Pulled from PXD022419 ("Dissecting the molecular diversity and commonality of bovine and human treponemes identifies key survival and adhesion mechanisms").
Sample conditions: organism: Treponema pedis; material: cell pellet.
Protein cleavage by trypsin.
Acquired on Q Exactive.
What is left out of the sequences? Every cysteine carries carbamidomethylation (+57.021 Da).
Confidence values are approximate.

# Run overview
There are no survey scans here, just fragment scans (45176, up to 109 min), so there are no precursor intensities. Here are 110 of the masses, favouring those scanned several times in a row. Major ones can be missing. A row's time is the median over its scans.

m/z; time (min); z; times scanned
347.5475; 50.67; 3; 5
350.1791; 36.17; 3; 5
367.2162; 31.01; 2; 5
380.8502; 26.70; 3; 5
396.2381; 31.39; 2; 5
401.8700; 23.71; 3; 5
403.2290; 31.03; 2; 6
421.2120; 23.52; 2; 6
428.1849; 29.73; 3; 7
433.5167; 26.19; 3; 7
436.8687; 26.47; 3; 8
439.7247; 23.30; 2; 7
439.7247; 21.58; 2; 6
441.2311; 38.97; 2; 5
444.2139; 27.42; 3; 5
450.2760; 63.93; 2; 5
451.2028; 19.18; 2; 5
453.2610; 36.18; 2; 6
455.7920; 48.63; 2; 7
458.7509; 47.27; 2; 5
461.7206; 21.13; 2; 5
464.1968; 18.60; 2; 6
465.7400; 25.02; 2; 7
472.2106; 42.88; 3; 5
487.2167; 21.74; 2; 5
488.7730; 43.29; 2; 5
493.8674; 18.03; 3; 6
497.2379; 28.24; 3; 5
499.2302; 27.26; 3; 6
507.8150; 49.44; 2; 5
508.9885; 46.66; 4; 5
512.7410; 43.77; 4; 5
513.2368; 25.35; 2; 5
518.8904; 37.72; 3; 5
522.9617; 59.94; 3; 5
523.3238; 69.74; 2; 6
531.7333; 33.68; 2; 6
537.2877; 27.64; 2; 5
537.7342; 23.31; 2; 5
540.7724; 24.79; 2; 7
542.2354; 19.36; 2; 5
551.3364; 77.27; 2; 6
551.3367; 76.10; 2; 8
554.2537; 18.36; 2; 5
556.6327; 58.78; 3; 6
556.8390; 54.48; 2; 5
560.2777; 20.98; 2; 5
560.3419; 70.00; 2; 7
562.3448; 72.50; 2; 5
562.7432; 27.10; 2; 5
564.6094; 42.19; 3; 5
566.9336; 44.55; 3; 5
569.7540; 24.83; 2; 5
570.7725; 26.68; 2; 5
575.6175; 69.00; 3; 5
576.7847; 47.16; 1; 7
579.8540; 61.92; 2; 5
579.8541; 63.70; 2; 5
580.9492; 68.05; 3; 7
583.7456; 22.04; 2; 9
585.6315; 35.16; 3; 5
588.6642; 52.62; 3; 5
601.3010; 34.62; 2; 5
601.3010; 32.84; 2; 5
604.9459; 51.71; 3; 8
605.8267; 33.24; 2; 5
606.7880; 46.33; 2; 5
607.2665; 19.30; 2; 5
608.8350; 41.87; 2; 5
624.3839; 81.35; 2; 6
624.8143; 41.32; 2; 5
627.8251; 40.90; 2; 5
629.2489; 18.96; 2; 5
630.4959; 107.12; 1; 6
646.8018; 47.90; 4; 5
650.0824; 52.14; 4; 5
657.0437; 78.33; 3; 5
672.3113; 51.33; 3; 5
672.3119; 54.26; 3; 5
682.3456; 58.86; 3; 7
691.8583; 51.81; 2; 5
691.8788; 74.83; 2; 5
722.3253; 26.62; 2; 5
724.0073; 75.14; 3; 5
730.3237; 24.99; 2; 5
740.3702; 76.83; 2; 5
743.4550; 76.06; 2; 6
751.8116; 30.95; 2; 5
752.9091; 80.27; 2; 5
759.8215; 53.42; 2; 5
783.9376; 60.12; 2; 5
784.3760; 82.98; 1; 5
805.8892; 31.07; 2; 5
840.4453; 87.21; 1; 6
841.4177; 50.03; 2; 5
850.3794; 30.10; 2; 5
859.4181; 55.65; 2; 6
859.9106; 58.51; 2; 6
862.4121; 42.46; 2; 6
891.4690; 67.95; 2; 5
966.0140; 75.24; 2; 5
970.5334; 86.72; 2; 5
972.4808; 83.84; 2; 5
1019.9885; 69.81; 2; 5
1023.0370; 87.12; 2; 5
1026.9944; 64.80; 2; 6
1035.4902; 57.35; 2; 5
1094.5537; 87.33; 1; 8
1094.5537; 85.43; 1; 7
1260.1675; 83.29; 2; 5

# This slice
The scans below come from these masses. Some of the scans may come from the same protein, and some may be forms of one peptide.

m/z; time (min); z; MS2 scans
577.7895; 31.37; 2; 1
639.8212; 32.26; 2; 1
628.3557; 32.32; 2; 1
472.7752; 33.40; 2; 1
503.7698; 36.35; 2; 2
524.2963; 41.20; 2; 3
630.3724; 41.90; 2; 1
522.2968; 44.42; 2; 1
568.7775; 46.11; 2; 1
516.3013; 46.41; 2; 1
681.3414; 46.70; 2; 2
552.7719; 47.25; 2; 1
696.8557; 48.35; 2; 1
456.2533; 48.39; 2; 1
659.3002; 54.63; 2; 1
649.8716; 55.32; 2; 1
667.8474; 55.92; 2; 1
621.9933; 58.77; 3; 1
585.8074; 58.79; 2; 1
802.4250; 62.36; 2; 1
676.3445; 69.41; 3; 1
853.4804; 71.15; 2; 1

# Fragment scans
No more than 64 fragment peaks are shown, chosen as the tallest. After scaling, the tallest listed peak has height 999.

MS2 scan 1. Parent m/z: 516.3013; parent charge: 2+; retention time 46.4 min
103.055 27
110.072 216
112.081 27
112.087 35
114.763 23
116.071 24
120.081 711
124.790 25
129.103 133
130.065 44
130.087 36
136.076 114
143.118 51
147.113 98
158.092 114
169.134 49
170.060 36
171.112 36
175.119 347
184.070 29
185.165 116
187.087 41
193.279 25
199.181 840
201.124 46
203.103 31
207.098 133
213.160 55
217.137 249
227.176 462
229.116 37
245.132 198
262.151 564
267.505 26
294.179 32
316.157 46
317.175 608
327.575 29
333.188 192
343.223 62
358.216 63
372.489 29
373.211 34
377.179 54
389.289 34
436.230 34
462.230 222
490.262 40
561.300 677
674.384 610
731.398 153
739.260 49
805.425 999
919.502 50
Peak labels: y1 +R 175.119 | y3 +SA 333.188 | y4 +E 462.230 | y5 +V 561.300 | y6 +L 674.384 | y7 +M 805.425 | b2 +LL 227.176 | b3 +M 358.216 | y1-NH3 158.092 | a2 199.181 | int. LV-CO 185.165 | int. LV 213.160 | int. LM-CO 217.137 | int. LM 245.132 | Imm-R-NH3 112.087
Candidate: LLMLVESAR
ID confidence: confident, 99%
Competing matches: n/a

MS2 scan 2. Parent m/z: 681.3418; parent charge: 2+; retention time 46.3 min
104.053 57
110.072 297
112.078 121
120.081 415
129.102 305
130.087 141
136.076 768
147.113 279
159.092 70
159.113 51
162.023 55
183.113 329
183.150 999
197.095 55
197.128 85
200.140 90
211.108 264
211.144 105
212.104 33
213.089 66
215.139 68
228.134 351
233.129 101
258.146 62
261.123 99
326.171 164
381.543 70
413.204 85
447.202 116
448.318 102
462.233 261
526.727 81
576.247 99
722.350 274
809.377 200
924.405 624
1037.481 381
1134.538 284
Peak labels: y1 +K 147.113 | y3 +WE 462.233 | y5 +PY 722.350 | y6 +S 809.377 | y7 +D 924.405 | y8 +I 1037.481 | y9 +P 1134.538 | b2 +IN 228.134 | y1-H2O 129.102 | y1-NH3 130.087 | y2-H2O 258.146 | b2-NH3 211.108 | a2 200.140 | int. PI-CO 183.150 | int. PI 211.144 | int. NP 212.104 | int. PY-CO 233.129 | int. PY 261.123 | int. PID 326.171 | int. PIDS 413.204 | int. PYW 447.202 | Imm-Y 136.076 | Imm-W 159.092
Candidate: INPIDSPYWEK
ID confidence: confident, 99%
Competing matches: n/a

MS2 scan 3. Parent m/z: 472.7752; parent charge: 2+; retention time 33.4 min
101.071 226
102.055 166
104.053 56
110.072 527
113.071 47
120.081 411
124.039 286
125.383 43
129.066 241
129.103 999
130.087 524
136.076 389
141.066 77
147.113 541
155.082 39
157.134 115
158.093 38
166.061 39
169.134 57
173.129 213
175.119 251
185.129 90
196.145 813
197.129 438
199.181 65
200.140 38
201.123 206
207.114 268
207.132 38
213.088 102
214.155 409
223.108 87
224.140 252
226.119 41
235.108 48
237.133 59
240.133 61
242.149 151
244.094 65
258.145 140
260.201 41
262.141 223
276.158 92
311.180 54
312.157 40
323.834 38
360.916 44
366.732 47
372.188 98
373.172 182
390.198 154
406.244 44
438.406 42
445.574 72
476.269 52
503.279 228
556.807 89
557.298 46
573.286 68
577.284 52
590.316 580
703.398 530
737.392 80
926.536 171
Peak labels: y1 +K 147.113 | y2 +D 262.141 | y3 +Q 390.198 | y4 +L 503.279 | y5 +S 590.316 | y6 +L 703.398 | b2 +QI 242.149 | y1-H2O 129.103 | y1-NH3 130.087 | y3-H2O 372.188 | y3-NH3 373.172 | y5-NH3 573.286 | b2-H2O 224.140 | a1 101.071 | a2 214.155
Candidate: QILSLQDK
ID confidence: confident, 99%
Competing matches: n/a

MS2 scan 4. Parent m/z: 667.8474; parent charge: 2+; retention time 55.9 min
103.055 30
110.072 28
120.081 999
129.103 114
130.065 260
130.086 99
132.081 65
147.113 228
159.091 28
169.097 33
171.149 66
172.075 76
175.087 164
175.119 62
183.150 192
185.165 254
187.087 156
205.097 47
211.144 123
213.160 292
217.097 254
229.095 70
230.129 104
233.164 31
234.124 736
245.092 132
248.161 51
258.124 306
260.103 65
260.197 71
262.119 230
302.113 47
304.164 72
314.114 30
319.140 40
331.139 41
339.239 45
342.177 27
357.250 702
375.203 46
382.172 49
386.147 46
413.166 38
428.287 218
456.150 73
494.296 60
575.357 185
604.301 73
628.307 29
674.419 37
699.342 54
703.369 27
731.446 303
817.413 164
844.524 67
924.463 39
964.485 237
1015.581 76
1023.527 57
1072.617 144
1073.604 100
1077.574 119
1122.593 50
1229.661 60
Peak labels: y1 +R 175.119 | y5 604.301 | y6 +V 703.369 | y7 +N 817.413 | y8 +F 964.485 | y9 +L 1077.574 | b2 +AW 258.124 | a2 230.129 | int. LFN 375.203 | Imm-F 120.081 | Imm-W 159.091
Candidate: AWLFNVENSVR
ID confidence: confident, 99%
Competing matches: n/a
Further peaks fit a co-eluting peptide: NFGGNLGVFAPIK, 2+, precursor 667.37. Ions: y1 147.113 | y2 260.197 | b2 262.119 | b3 319.140 | y3 357.250 | y4 428.287 | y5 575.357 | y6 674.419 | y7 731.446 | y8 844.524 | y11 1072.617

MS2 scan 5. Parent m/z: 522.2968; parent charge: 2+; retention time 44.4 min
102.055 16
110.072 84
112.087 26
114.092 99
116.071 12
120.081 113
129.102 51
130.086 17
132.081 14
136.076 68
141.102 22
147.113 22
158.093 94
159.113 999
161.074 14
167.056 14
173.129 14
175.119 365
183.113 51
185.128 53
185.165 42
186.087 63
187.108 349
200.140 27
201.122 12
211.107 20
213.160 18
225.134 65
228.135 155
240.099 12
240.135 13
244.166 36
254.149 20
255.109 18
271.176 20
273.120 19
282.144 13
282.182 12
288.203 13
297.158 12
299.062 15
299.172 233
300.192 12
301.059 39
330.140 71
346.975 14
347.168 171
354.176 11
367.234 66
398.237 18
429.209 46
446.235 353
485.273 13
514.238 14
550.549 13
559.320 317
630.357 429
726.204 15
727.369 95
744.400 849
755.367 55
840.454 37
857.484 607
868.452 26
Peak labels: y1 +R 175.119 | y3 +GD 347.168 | y4 +V 446.235 | y5 +L 559.320 | y6 +A 630.357 | y7 +N 744.400 | y8 +I 857.484 | b2 +SV 187.108 | b3 +I 300.192 | b5 +NA 485.273 | y1-NH3 158.093 | y2-NH3 273.120 | y3-NH3 330.140 | y4-NH3 429.209 | y7-NH3 727.369 | y8-NH3 840.454 | b3-H2O 282.182 | a2 159.113 | int. AL 185.128 | int. VI-CO 185.165 | int. NA 186.087 | int. IN-CO 200.140 | int. VI 213.160 | int. IN 228.135 | int. INA 299.172 | int. VINA 398.237 | Imm-R-NH3 112.087
Candidate: SVINALVGDR
ID confidence: confident, 99%
Competing matches: n/a

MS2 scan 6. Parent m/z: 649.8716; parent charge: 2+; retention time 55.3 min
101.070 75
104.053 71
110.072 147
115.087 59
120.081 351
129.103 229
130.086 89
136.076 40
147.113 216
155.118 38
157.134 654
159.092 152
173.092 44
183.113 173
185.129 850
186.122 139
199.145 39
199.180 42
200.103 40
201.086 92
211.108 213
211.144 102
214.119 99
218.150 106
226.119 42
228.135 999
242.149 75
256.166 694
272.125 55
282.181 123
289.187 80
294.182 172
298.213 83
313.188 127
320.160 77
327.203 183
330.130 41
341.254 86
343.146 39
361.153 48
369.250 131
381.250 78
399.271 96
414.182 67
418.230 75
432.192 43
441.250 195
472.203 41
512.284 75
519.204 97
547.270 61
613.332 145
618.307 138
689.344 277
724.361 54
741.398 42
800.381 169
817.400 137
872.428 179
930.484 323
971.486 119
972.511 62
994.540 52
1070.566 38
Peak labels: y1 +K 147.113 | y2 +A 218.150 | y3 +A 289.187 | y4 +E 418.230 | y5 +E 547.270 | y6 +A 618.307 | y7 +A 689.344 | y8 +Q 817.400 | y9 +L 930.484 | b2 +AL 185.129 | b3 +A 256.166 | b4 +I 369.250 | y1-H2O 129.103 | y1-NH3 130.086 | y8-NH3 800.381 | a2 157.134 | a4 341.254 | int. AE-CO 173.092 | int. QA 200.103 | int. AE 201.086 | int. LQ 242.149 | int. AAE 272.125 | int. LAI 298.213 | int. LQA 313.188 | int. AEE 330.130 | Imm-Q 101.070
Candidate: ALAILQAAEEAAK
ID confidence: confident, 99%
Competing matches: n/a
Further peaks fit a co-eluting peptide: INVVMQTAFFK, 2+, precursor 649.35. Ions: b2 228.135 | y2 294.182 | b3 327.203 | y3 441.250 | y4 512.284 | y5 613.332 | y7 872.428 | y9 1070.566

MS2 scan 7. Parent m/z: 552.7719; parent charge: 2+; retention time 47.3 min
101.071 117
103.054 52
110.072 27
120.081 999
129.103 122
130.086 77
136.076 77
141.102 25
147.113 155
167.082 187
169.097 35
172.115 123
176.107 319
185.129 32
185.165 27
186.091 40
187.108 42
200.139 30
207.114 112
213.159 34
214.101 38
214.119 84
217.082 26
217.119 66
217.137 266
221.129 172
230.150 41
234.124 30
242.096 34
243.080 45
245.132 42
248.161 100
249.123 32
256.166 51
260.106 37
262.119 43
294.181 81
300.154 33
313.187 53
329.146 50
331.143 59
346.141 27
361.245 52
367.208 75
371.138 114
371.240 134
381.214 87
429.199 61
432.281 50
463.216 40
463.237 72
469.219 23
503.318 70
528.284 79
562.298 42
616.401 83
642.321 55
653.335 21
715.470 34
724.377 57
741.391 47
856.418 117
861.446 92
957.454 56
Peak labels: y1 +K 147.113 | y2 +F 294.181 | y3 +S 381.214 | y4 +F 528.284 | y5 +N 642.321 | y6 +V 741.391 | y7 +D 856.418 | y8 +T 957.454 | b2 +FT 249.123 | b4 +DV 463.216 | y1-H2O 129.103 | y1-NH3 130.086 | b3-H2O 346.141 | a2 221.129 | int. DVN 329.146 | Imm-F 120.081
Candidate: FTDVNFSFK
ID confidence: confident, 99%
Competing matches: n/a
Further peaks fit a co-eluting peptide: QMQVLAALTK, 2+, precursor 551.82. Ions: y2 248.161 | b2 260.106 | y3 361.245 | y4 432.281 | y5 503.318 | y6 616.401 | y7 715.470

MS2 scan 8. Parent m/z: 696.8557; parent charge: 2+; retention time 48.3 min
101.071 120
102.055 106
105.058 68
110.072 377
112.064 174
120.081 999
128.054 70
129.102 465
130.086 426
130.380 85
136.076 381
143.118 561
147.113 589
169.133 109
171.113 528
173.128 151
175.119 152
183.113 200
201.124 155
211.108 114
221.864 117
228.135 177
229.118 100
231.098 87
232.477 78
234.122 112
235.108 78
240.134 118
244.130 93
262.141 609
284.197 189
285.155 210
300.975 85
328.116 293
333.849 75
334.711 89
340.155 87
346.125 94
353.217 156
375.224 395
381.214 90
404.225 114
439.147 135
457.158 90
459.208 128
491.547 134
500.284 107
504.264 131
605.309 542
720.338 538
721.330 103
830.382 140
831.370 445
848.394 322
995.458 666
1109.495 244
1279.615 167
Peak labels: y1 +K 147.113 | y2 +D 262.141 | y3 +I 375.224 | y4 +E 504.264 | y5 +T 605.309 | y6 +D 720.338 | y7 +Q 848.394 | y8 +F 995.458 | y9 +N 1109.495 | y11 +GL 1279.615 | b2 +LG 171.113 | b3 +L 284.197 | y1-H2O 129.102 | y1-NH3 130.086 | y2-H2O 244.130 | y7-H2O 830.382 | y7-NH3 831.370 | b4-NH3 381.214 | a2 143.118 | int. ID-CO 201.124 | int. LN 228.135 | int. ID 229.118 | int. TE 231.098 | int. GLN 285.155 | int. DTE 346.125 | int. DTEI 459.208 | Imm-Q 101.071 | Imm-E 102.055 | Imm-F 120.081
Candidate: LGLNFQDTEIDK
ID confidence: confident, 99%
Competing matches: n/a

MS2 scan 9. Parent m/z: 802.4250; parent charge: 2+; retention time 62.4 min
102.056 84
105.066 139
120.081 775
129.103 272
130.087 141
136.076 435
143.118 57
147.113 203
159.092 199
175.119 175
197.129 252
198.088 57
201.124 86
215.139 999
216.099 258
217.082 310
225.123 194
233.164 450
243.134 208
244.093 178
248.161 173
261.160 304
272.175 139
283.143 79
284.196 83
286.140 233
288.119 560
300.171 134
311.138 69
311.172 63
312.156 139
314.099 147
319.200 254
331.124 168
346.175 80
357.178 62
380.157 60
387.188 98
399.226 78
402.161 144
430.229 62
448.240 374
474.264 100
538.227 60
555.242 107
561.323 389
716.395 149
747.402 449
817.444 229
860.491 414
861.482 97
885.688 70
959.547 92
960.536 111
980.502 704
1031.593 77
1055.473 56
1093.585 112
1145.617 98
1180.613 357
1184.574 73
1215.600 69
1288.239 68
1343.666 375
Peak labels: y1 +R 175.119 | y4 +AVE 474.264 | y6 +LE 716.395 | y7 +T 817.444 | y8 +Y 980.502 | y9 +L 1093.585 | y10 +S 1180.613 | y11 +Y 1343.666 | b2 +IF 261.160 | a2 233.164 | Imm-E 102.056 | Imm-F 120.081 | Imm-Y 136.076
Candidate: IFYSLYTLEAVER
ID confidence: confident, 99%
Competing matches: n/a
Further peaks fit a co-eluting peptide: ELSQDAVLWIEATK, 2+, precursor 801.92. Ions: y1 147.113 | b2 243.134 | y2 248.161 | y4 448.240 | y5 561.323 | y6 747.402 | y7 860.491 | y8 959.547 | y10 1145.617

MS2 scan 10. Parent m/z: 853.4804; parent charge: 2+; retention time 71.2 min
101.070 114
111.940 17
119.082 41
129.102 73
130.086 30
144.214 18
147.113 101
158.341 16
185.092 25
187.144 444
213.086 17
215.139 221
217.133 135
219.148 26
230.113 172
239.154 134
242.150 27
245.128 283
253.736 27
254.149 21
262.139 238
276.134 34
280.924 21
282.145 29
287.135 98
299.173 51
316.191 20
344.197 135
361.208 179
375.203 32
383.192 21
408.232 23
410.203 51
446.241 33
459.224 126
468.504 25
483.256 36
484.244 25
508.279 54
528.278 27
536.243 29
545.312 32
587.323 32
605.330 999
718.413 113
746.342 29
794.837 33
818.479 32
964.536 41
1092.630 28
Peak labels: y1 +K 147.113 | y2 +D 262.139 | y3 +V 361.208 | y4 +F 508.279 | y5 +P 605.330 | y6 +I 718.413 | b2 +TL 215.139 | y1-H2O 129.102 | y1-NH3 130.086 | y5-H2O 587.323 | b5-H2O 483.256 | b5-NH3 484.244 | a2 187.144 | int. PF-CO 217.133 | int. TQ 230.113 | int. LQ 242.150 | int. PF 245.128 | int. QF 276.134 | int. TQG 287.135 | int. QGL 299.173 | int. PFV 344.197 | int. QFV 375.203 | int. GLQF 446.241 | int. PFVD 459.224 | Imm-Q 101.070
Candidate: TLTQGLQFVIPFVDK
ID confidence: confident, 99%
Competing matches: n/a

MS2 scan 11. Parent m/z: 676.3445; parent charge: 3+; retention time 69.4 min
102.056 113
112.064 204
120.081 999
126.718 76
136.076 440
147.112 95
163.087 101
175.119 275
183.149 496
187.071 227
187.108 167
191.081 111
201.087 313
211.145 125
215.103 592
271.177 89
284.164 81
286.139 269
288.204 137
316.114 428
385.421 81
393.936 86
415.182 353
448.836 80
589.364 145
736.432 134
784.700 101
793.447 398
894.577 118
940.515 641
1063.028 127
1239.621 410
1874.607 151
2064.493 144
Peak labels: y1 +R 175.119 | y2 +L 288.204 | y5 +STI 589.364 | y6 +F 736.432 | y7 +G 793.447 | y8 +F 940.515 | b2 +VD 215.103 | b3 +A 286.139 | b4 +E 415.182 | y2-NH3 271.177 | a2 187.108 | int. PL-CO 183.149 | int. DA 187.071 | int. AE 201.087 | int. PL 211.145 | int. DAE 316.114 | Imm-E 102.056 | Imm-F 120.081
Candidate: VDAEVPLSEM[Oxidation]FGFSTILR
ID confidence: confident, 99%
Competing matches: n/a

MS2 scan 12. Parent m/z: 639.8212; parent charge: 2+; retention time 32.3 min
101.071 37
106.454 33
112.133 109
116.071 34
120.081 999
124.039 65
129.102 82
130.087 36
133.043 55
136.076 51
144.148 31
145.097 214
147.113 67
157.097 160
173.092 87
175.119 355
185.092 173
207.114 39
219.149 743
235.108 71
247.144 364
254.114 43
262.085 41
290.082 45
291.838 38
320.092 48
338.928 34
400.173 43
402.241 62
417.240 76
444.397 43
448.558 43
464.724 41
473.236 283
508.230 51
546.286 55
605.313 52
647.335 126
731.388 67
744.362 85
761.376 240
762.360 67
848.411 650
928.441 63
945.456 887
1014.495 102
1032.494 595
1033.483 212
Peak labels: y1 +R 175.119 | y3 +IE 417.240 | y4 +E 546.286 | y5 +T 647.335 | y6 +N 761.376 | y7 +S 848.411 | y8 +P 945.456 | y8 2+ 473.236 | y9 +S 1032.494 | b2 +VF 247.144 | y6-NH3 744.362 | y8-NH3 928.441 | y8-NH3 2+ 464.724 | y9-H2O 1014.495 | y9-NH3 2+ 508.230 | a2 219.149 | int. SP-CO 157.097 | int. SP 185.092 | int. FS-CO 207.114 | int. FS 235.108 | Imm-F 120.081
Candidate: VFSPSNTEIER
ID confidence: confident, 99%
Competing matches: n/a

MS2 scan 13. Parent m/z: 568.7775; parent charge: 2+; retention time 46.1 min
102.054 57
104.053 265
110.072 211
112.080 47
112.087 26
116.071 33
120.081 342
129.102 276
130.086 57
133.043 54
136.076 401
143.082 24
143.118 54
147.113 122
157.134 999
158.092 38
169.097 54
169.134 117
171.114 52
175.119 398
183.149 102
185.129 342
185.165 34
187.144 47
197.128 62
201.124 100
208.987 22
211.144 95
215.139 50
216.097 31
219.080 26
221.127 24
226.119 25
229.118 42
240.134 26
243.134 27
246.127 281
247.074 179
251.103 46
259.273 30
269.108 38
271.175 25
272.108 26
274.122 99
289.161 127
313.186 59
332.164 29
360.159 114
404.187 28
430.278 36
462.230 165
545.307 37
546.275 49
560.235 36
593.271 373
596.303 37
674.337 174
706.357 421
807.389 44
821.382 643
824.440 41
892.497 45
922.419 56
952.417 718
Peak labels: y1 +R 175.119 | y4 +GTE 462.230 | y5 +M 593.271 | y6 +I 706.357 | y7 +D 821.382 | y8 +M 952.417 | b2 +AI 185.129 | y1-NH3 158.092 | a2 157.134 | int. DI-CO 201.124 | int. MD-CO 219.080 | int. DI 229.118 | int. MD 247.074 | int. IMD 360.159 | Imm-E 102.054 | Imm-M 104.053 | Imm-R-NH3 112.087
Candidate: AIMDIMGTER
ID confidence: confident, 99%
Competing matches: n/a

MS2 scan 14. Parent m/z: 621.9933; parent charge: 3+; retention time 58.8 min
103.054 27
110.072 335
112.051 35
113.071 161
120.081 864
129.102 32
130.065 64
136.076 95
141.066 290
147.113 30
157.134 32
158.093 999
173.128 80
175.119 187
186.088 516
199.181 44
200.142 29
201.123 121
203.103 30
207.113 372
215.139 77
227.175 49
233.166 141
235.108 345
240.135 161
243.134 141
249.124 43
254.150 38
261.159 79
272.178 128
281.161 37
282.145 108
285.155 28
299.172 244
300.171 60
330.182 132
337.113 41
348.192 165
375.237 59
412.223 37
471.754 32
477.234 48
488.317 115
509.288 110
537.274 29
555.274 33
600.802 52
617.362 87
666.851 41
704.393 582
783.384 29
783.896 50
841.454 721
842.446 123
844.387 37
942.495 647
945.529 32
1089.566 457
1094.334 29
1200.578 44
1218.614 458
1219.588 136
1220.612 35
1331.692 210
Peak labels: y1 +R 175.119 | y3 +TV 375.237 | y4 +I 488.317 | y5 +E 617.362 | y6 +S 704.393 | y7 +H 841.454 | y8 +T 942.495 | y8 2+ 471.754 | y9 +F 1089.566 | y10 +E 1218.614 | y11 +L 1331.692 | b2 +NA 186.088 | b3 +L 299.172 | y7-H2O 2+ 412.223 | y10-H2O 2+ 600.802 | b3-H2O 281.161 | b3-NH3 282.145 | a2 158.093 | int. LS-CO 173.128 | int. LS 201.123 | int. SF-CO 207.113 | int. IT 215.139 | int. FL-CO 233.166 | int. SF 235.108 | int. LE 243.134 | int. FT 249.124 | int. FL 261.159 | int. LSF-H2O 330.182 | int. LSF 348.192 | int. SFLE 477.234 | int. FLEF 537.274 | Imm-H 110.072 | Imm-F 120.081
Candidate: NALSFLEFTHSEITVR
ID confidence: confident, 99%
Competing matches: n/a

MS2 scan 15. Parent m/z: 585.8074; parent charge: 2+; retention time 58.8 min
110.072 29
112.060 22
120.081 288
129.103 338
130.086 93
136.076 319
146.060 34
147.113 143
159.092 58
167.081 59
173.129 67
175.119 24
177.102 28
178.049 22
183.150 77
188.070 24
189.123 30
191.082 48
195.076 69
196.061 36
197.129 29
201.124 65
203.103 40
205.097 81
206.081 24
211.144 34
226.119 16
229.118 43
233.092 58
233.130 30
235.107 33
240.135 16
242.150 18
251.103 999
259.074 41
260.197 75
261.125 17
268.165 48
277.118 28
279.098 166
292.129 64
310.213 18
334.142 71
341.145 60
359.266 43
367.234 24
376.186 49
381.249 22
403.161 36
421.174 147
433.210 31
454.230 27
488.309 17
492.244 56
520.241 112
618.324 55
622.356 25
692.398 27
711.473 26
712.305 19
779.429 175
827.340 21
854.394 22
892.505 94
Peak labels: y1 +K 147.113 | y2 +I 260.197 | y3 +V 359.266 | y4 +E 488.309 | y6 +GF 692.398 | y7 +S 779.429 | y8 +L 892.505 | b2 +DY 279.098 | y1-H2O 129.103 | y1-NH3 130.086 | a2 251.103 | int. LS-CO 173.129 | int. GF-CO 177.102 | int. LS 201.124 | int. GF 205.097 | int. EV 229.118 | int. FE 277.118 | int. SGF 292.129 | int. GFE 334.142 | int. FEV 376.186 | int. SGFE 421.174 | int. GFEV 433.210 | Imm-F 120.081 | Imm-Y 136.076
Candidate: DYLSGFEVIK
ID confidence: confident, 99%
Competing matches: n/a

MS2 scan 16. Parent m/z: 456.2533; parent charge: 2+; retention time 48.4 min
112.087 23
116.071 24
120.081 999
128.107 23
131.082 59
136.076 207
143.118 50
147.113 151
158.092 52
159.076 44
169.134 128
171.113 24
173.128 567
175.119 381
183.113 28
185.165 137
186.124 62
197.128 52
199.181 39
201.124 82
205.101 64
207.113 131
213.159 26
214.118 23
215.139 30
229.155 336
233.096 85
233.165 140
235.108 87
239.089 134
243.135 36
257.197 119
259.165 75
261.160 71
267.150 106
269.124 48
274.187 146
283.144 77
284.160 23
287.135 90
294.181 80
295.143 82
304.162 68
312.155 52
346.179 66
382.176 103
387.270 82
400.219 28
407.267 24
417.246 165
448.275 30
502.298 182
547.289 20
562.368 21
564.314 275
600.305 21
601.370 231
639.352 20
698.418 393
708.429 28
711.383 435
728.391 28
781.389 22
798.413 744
Peak labels: y1 +R 175.119 | y2 +E 304.162 | y3 +I 417.246 | y4 +F 564.314 | y5 +F 711.383 | y6 +S 798.413 | b2 +IS 201.124 | y1-NH3 158.092 | y2-NH3 287.135 | y3-NH3 400.219 | y4-NH3 547.289 | y6-NH3 781.389 | b2-H2O 183.113 | a2 173.128 | int. SF-CO 207.113 | int. IE-CO 215.139 | int. FI-CO 233.165 | int. SF 235.108 | int. IE 243.135 | int. FI 261.160 | int. FF-CO 267.150 | int. FF 295.143 | int. SFF 382.176 | Imm-R-NH3 112.087 | Imm-F 120.081
Candidate: ISFFIER
ID confidence: confident, 99%
Competing matches: n/a

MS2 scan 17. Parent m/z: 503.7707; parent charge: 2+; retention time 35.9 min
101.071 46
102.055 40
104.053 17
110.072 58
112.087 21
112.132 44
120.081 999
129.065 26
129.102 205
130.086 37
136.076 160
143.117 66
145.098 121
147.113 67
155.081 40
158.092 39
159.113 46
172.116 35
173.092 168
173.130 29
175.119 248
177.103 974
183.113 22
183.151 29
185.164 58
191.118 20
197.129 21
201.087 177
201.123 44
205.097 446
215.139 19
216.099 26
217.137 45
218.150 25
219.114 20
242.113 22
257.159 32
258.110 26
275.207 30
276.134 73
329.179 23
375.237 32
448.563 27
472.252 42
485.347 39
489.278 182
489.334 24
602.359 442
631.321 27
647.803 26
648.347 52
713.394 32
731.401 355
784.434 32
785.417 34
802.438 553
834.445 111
Peak labels: y1 +R 175.119 | y3 +TV 375.237 | y4 +N 489.278 | y5 +L 602.359 | y6 +E 731.401 | y7 +A 802.438 | b2 +GF 205.097 | b3 +A 276.134 | y1-NH3 158.092 | y2-NH3 257.159 | y4-NH3 472.252 | y6-H2O 713.394 | y7-H2O 784.434 | y7-NH3 785.417 | a2 177.103 | int. AE-CO 173.092 | int. TV-CO 173.130 | int. TV-H2O 183.113 | int. FA-CO 191.118 | int. AE 201.087 | int. TV 201.123 | int. NT 216.099 | int. FA 219.114 | int. LNT 329.179 | Imm-E 102.055 | Imm-R-NH3 112.087 | Imm-F 120.081
Candidate: GFAELNTVR
ID confidence: confident, 99%
Competing matches: n/a

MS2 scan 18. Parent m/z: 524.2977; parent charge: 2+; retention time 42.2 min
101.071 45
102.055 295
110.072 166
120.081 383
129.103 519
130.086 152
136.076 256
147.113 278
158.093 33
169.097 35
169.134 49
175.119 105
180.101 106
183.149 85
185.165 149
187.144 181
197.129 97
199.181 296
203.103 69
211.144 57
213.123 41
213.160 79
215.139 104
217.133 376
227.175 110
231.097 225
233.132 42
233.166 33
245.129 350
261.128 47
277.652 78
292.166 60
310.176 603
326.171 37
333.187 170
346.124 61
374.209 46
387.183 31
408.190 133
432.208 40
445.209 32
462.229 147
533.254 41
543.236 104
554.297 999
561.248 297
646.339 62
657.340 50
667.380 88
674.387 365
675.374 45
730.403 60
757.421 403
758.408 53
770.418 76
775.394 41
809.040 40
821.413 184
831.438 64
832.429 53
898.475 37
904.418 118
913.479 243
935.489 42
Against scan 1, the neutral mass is about 15.99 Da heavier. The peaks in common include scan 1's b2, y1, y3, y4 and y6. Moved by the same mass: that scan's b3 to 374.209, y7 to 821.413.
Peak labels: y1 +R 175.119 | y3 +SA 333.187 | y4 +E 462.229 | y6 +LV 674.387 | y7 +M[Oxidation] 821.413 | b2 +LL 227.175 | b3 +M[Oxidation] 374.209 | y1-NH3 158.093 | y4-NH3 445.209 | y7-CH4SO 757.421 | a2 199.181 | Imm-E 102.055
Candidate: LLM[Oxidation]LVESAR
ID confidence: confident, 99%
Competing matches: n/a
Further peaks fit a co-eluting peptide: KSSEEITEIPFYK, 3+, precursor 524.27. Ions: y1 147.113 | y2 310.176 | b4 432.208 | y4 554.297 | b5 561.248 | y5 667.380 | b8 904.418

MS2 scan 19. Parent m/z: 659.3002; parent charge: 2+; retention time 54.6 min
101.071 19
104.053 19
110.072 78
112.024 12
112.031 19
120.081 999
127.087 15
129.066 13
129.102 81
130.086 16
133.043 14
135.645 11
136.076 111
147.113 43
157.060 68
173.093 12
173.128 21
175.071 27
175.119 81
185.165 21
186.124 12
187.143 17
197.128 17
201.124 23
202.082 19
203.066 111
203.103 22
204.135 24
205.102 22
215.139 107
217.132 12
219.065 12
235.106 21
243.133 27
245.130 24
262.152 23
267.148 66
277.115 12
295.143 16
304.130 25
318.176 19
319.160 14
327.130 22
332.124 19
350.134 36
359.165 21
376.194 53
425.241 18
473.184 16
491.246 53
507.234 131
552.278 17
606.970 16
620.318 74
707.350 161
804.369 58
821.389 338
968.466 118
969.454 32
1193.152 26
Peak labels: y1 +R 175.119 | y2 +S 262.152 | y3 +N 376.194 | y4 +M 507.234 | y5 +I 620.318 | y6 +S 707.350 | y7 +N 821.389 | y8 +F 968.466 | b2 +SD 203.066 | b3 +F 350.134 | y3-NH3 359.165 | y7-NH3 804.369 | b3-H2O 332.124 | a2 175.071 | int. SI-CO 173.128 | int. SI 201.124 | int. NS 202.082 | int. IM 245.130 | int. FF-CO 267.148 | int. FF 295.143 | Imm-M 104.053 | Imm-F 120.081
Candidate: SDFFNSIMNSR
ID confidence: confident, 99%
Competing matches: n/a

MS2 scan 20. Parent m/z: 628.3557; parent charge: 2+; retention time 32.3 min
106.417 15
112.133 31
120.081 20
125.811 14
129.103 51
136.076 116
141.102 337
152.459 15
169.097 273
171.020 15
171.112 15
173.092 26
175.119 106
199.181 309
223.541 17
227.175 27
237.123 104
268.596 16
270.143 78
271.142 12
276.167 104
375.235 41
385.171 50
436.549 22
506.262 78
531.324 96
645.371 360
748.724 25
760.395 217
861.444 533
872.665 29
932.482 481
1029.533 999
Peak labels: y1 +R 175.119 | y2 +T 276.167 | y3 +V 375.235 | y5 +GV 531.324 | y6 +N 645.371 | y7 +D 760.395 | y8 +T 861.444 | y9 +A 932.482 | y10 +P 1029.533 | b2 +II 227.175 | y10-H2O 2+ 506.262 | a2 199.181 | int. PA-CO 141.102 | int. PA 169.097 | int. AT 173.092 | int. PAT 270.143 | int. NGV 271.142 | int. PATD 385.171
Candidate: IIPATDNGVVTR
ID confidence: confident, 99%
Competing matches: n/a

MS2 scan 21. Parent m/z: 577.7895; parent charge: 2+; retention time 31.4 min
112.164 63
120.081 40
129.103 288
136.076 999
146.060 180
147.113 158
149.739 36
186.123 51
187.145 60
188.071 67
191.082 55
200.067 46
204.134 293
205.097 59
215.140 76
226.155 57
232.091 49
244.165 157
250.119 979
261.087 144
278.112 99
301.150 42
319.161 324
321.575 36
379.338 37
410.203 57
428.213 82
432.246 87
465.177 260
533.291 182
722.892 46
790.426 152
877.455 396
Peak labels: y1 +K 147.113 | y2 +G 204.134 | y3 +D 319.161 | y4 +I 432.246 | y5 +T 533.291 | y8 +GSI 790.426 | y9 +S 877.455 | b2 +NY 278.112 | y1-H2O 129.103 | y2-H2O 186.123 | y3-H2O 301.150 | b2-NH3 261.087 | a2 250.119 | int. IT-CO 187.145 | int. IT 215.140 | int. SGS 232.091 | Imm-Y 136.076
Candidate: NYSGSITIDGK
ID confidence: confident, 99%
Competing matches: n/a

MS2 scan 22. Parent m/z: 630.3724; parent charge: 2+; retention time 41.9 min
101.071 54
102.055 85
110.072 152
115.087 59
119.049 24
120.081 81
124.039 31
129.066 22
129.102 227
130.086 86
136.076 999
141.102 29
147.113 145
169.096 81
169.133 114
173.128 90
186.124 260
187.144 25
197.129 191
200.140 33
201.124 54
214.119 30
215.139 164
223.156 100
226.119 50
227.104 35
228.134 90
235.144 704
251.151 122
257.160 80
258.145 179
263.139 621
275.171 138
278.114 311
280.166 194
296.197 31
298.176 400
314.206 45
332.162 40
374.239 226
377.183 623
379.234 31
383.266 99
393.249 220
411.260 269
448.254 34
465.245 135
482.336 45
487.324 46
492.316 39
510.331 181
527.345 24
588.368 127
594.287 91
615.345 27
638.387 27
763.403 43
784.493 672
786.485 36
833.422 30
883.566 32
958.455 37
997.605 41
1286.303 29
Peak labels: y1 +K 147.113 | y2 +Q 275.171 | y3 +V 374.239 | y4 +I 487.324 | y5 +T 588.368 | y7 +PV 784.493 | y8 +V 883.566 | y9 +N 997.605 | b2 +VY 263.139 | b3 +N 377.183 | y1-H2O 129.102 | y1-NH3 130.086 | y2-H2O 257.160 | y2-NH3 258.145 | a2 235.144 | int. VP-CO 169.133 | int. VT-CO 173.128 | int. NV-CO 186.124 | int. TI-CO 187.144 | int. VP 197.129 | int. VQ-CO 200.140 | int. VT 201.124 | int. NV 214.119 | int. TI 215.139 | int. VQ 228.134 | int. YN 278.114 | int. PVT-H2O 280.166 | int. VPV 296.197 | int. PVT 298.176 | int. VTI 314.206 | int. PVTI 411.260 | int. PVTIV 510.331 | int. PVTIVQ 638.387 | Imm-Q 101.071 | Imm-Y 136.076
Candidate: VYNVPVTIVQK
ID confidence: confident, 99%
Competing matches: n/a

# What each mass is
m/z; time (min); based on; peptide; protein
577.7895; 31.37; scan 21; NYSGSITIDGK; mdlB12
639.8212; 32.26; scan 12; VFSPSNTEIER; citE
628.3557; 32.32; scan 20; IIPATDNGVVTR; Protein HflK (S6A8W0)
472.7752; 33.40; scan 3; QILSLQDK; mdlB12
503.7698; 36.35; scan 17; GFAELNTVR; mdlB12
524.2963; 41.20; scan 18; LLM[Oxidation]LVESAR; citE
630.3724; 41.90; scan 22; VYNVPVTIVQK; Protein HflK (S6A8W0)
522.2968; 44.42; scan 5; SVINALVGDR; Protein HflK (S6A8W0)
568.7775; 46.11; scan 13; AIMDIMGTER; Protein HflK (S6A8W0)
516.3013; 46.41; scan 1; LLMLVESAR; citE
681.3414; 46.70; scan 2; INPIDSPYWEK; citE
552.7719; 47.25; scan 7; FTDVNFSFK; mdlB12
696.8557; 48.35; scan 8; LGLNFQDTEIDK; mdlB12
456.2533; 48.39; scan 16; ISFFIER; mdlB12
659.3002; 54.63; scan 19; SDFFNSIMNSR; mdlB12
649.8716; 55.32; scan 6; ALAILQAAEEAAK; citE
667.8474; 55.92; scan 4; AWLFNVENSVR; Protein HflK (S6A8W0)
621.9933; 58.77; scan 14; NALSFLEFTHSEITVR; citE
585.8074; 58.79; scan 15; DYLSGFEVIK; mdlB12
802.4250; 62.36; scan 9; IFYSLYTLEAVER; mdlB12
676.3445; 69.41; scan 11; VDAEVPLSEM[Oxidation]FGFSTILR; fusA
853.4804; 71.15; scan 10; TLTQGLQFVIPFVDK; Protein HflK (S6A8W0)

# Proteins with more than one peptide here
- Scans 1, 2, 6, 12, 14 and 18: 5 peptides of Citrate lyase subunit beta (citE, S6A8Z0, Treponema pedis). These scans cover residues 45-71, 116-124 and 225-248 of its 283 residues.
- Scans 3, 7, 8, 9, 15, 16, 17, 19 and 21: 9 peptides of ABC-type multidrug/protein/lipid transportsystem, ATPase component (mdlB12, S6A8W2, Treponema pedis). These scans cover residues 86-103, 193-202, 288-296, 328-336, 388-398, 432-443, 513-520 and 563-575 of its 577 residues.
- Scans 4, 5, 10, 13, 20 and 22: 6 peptides of Protein HflK (TPE_2040, S6A8W0, Treponema pedis). These scans cover residues 33-44, 51-76, 125-135 and 145-164 of its 316 residues.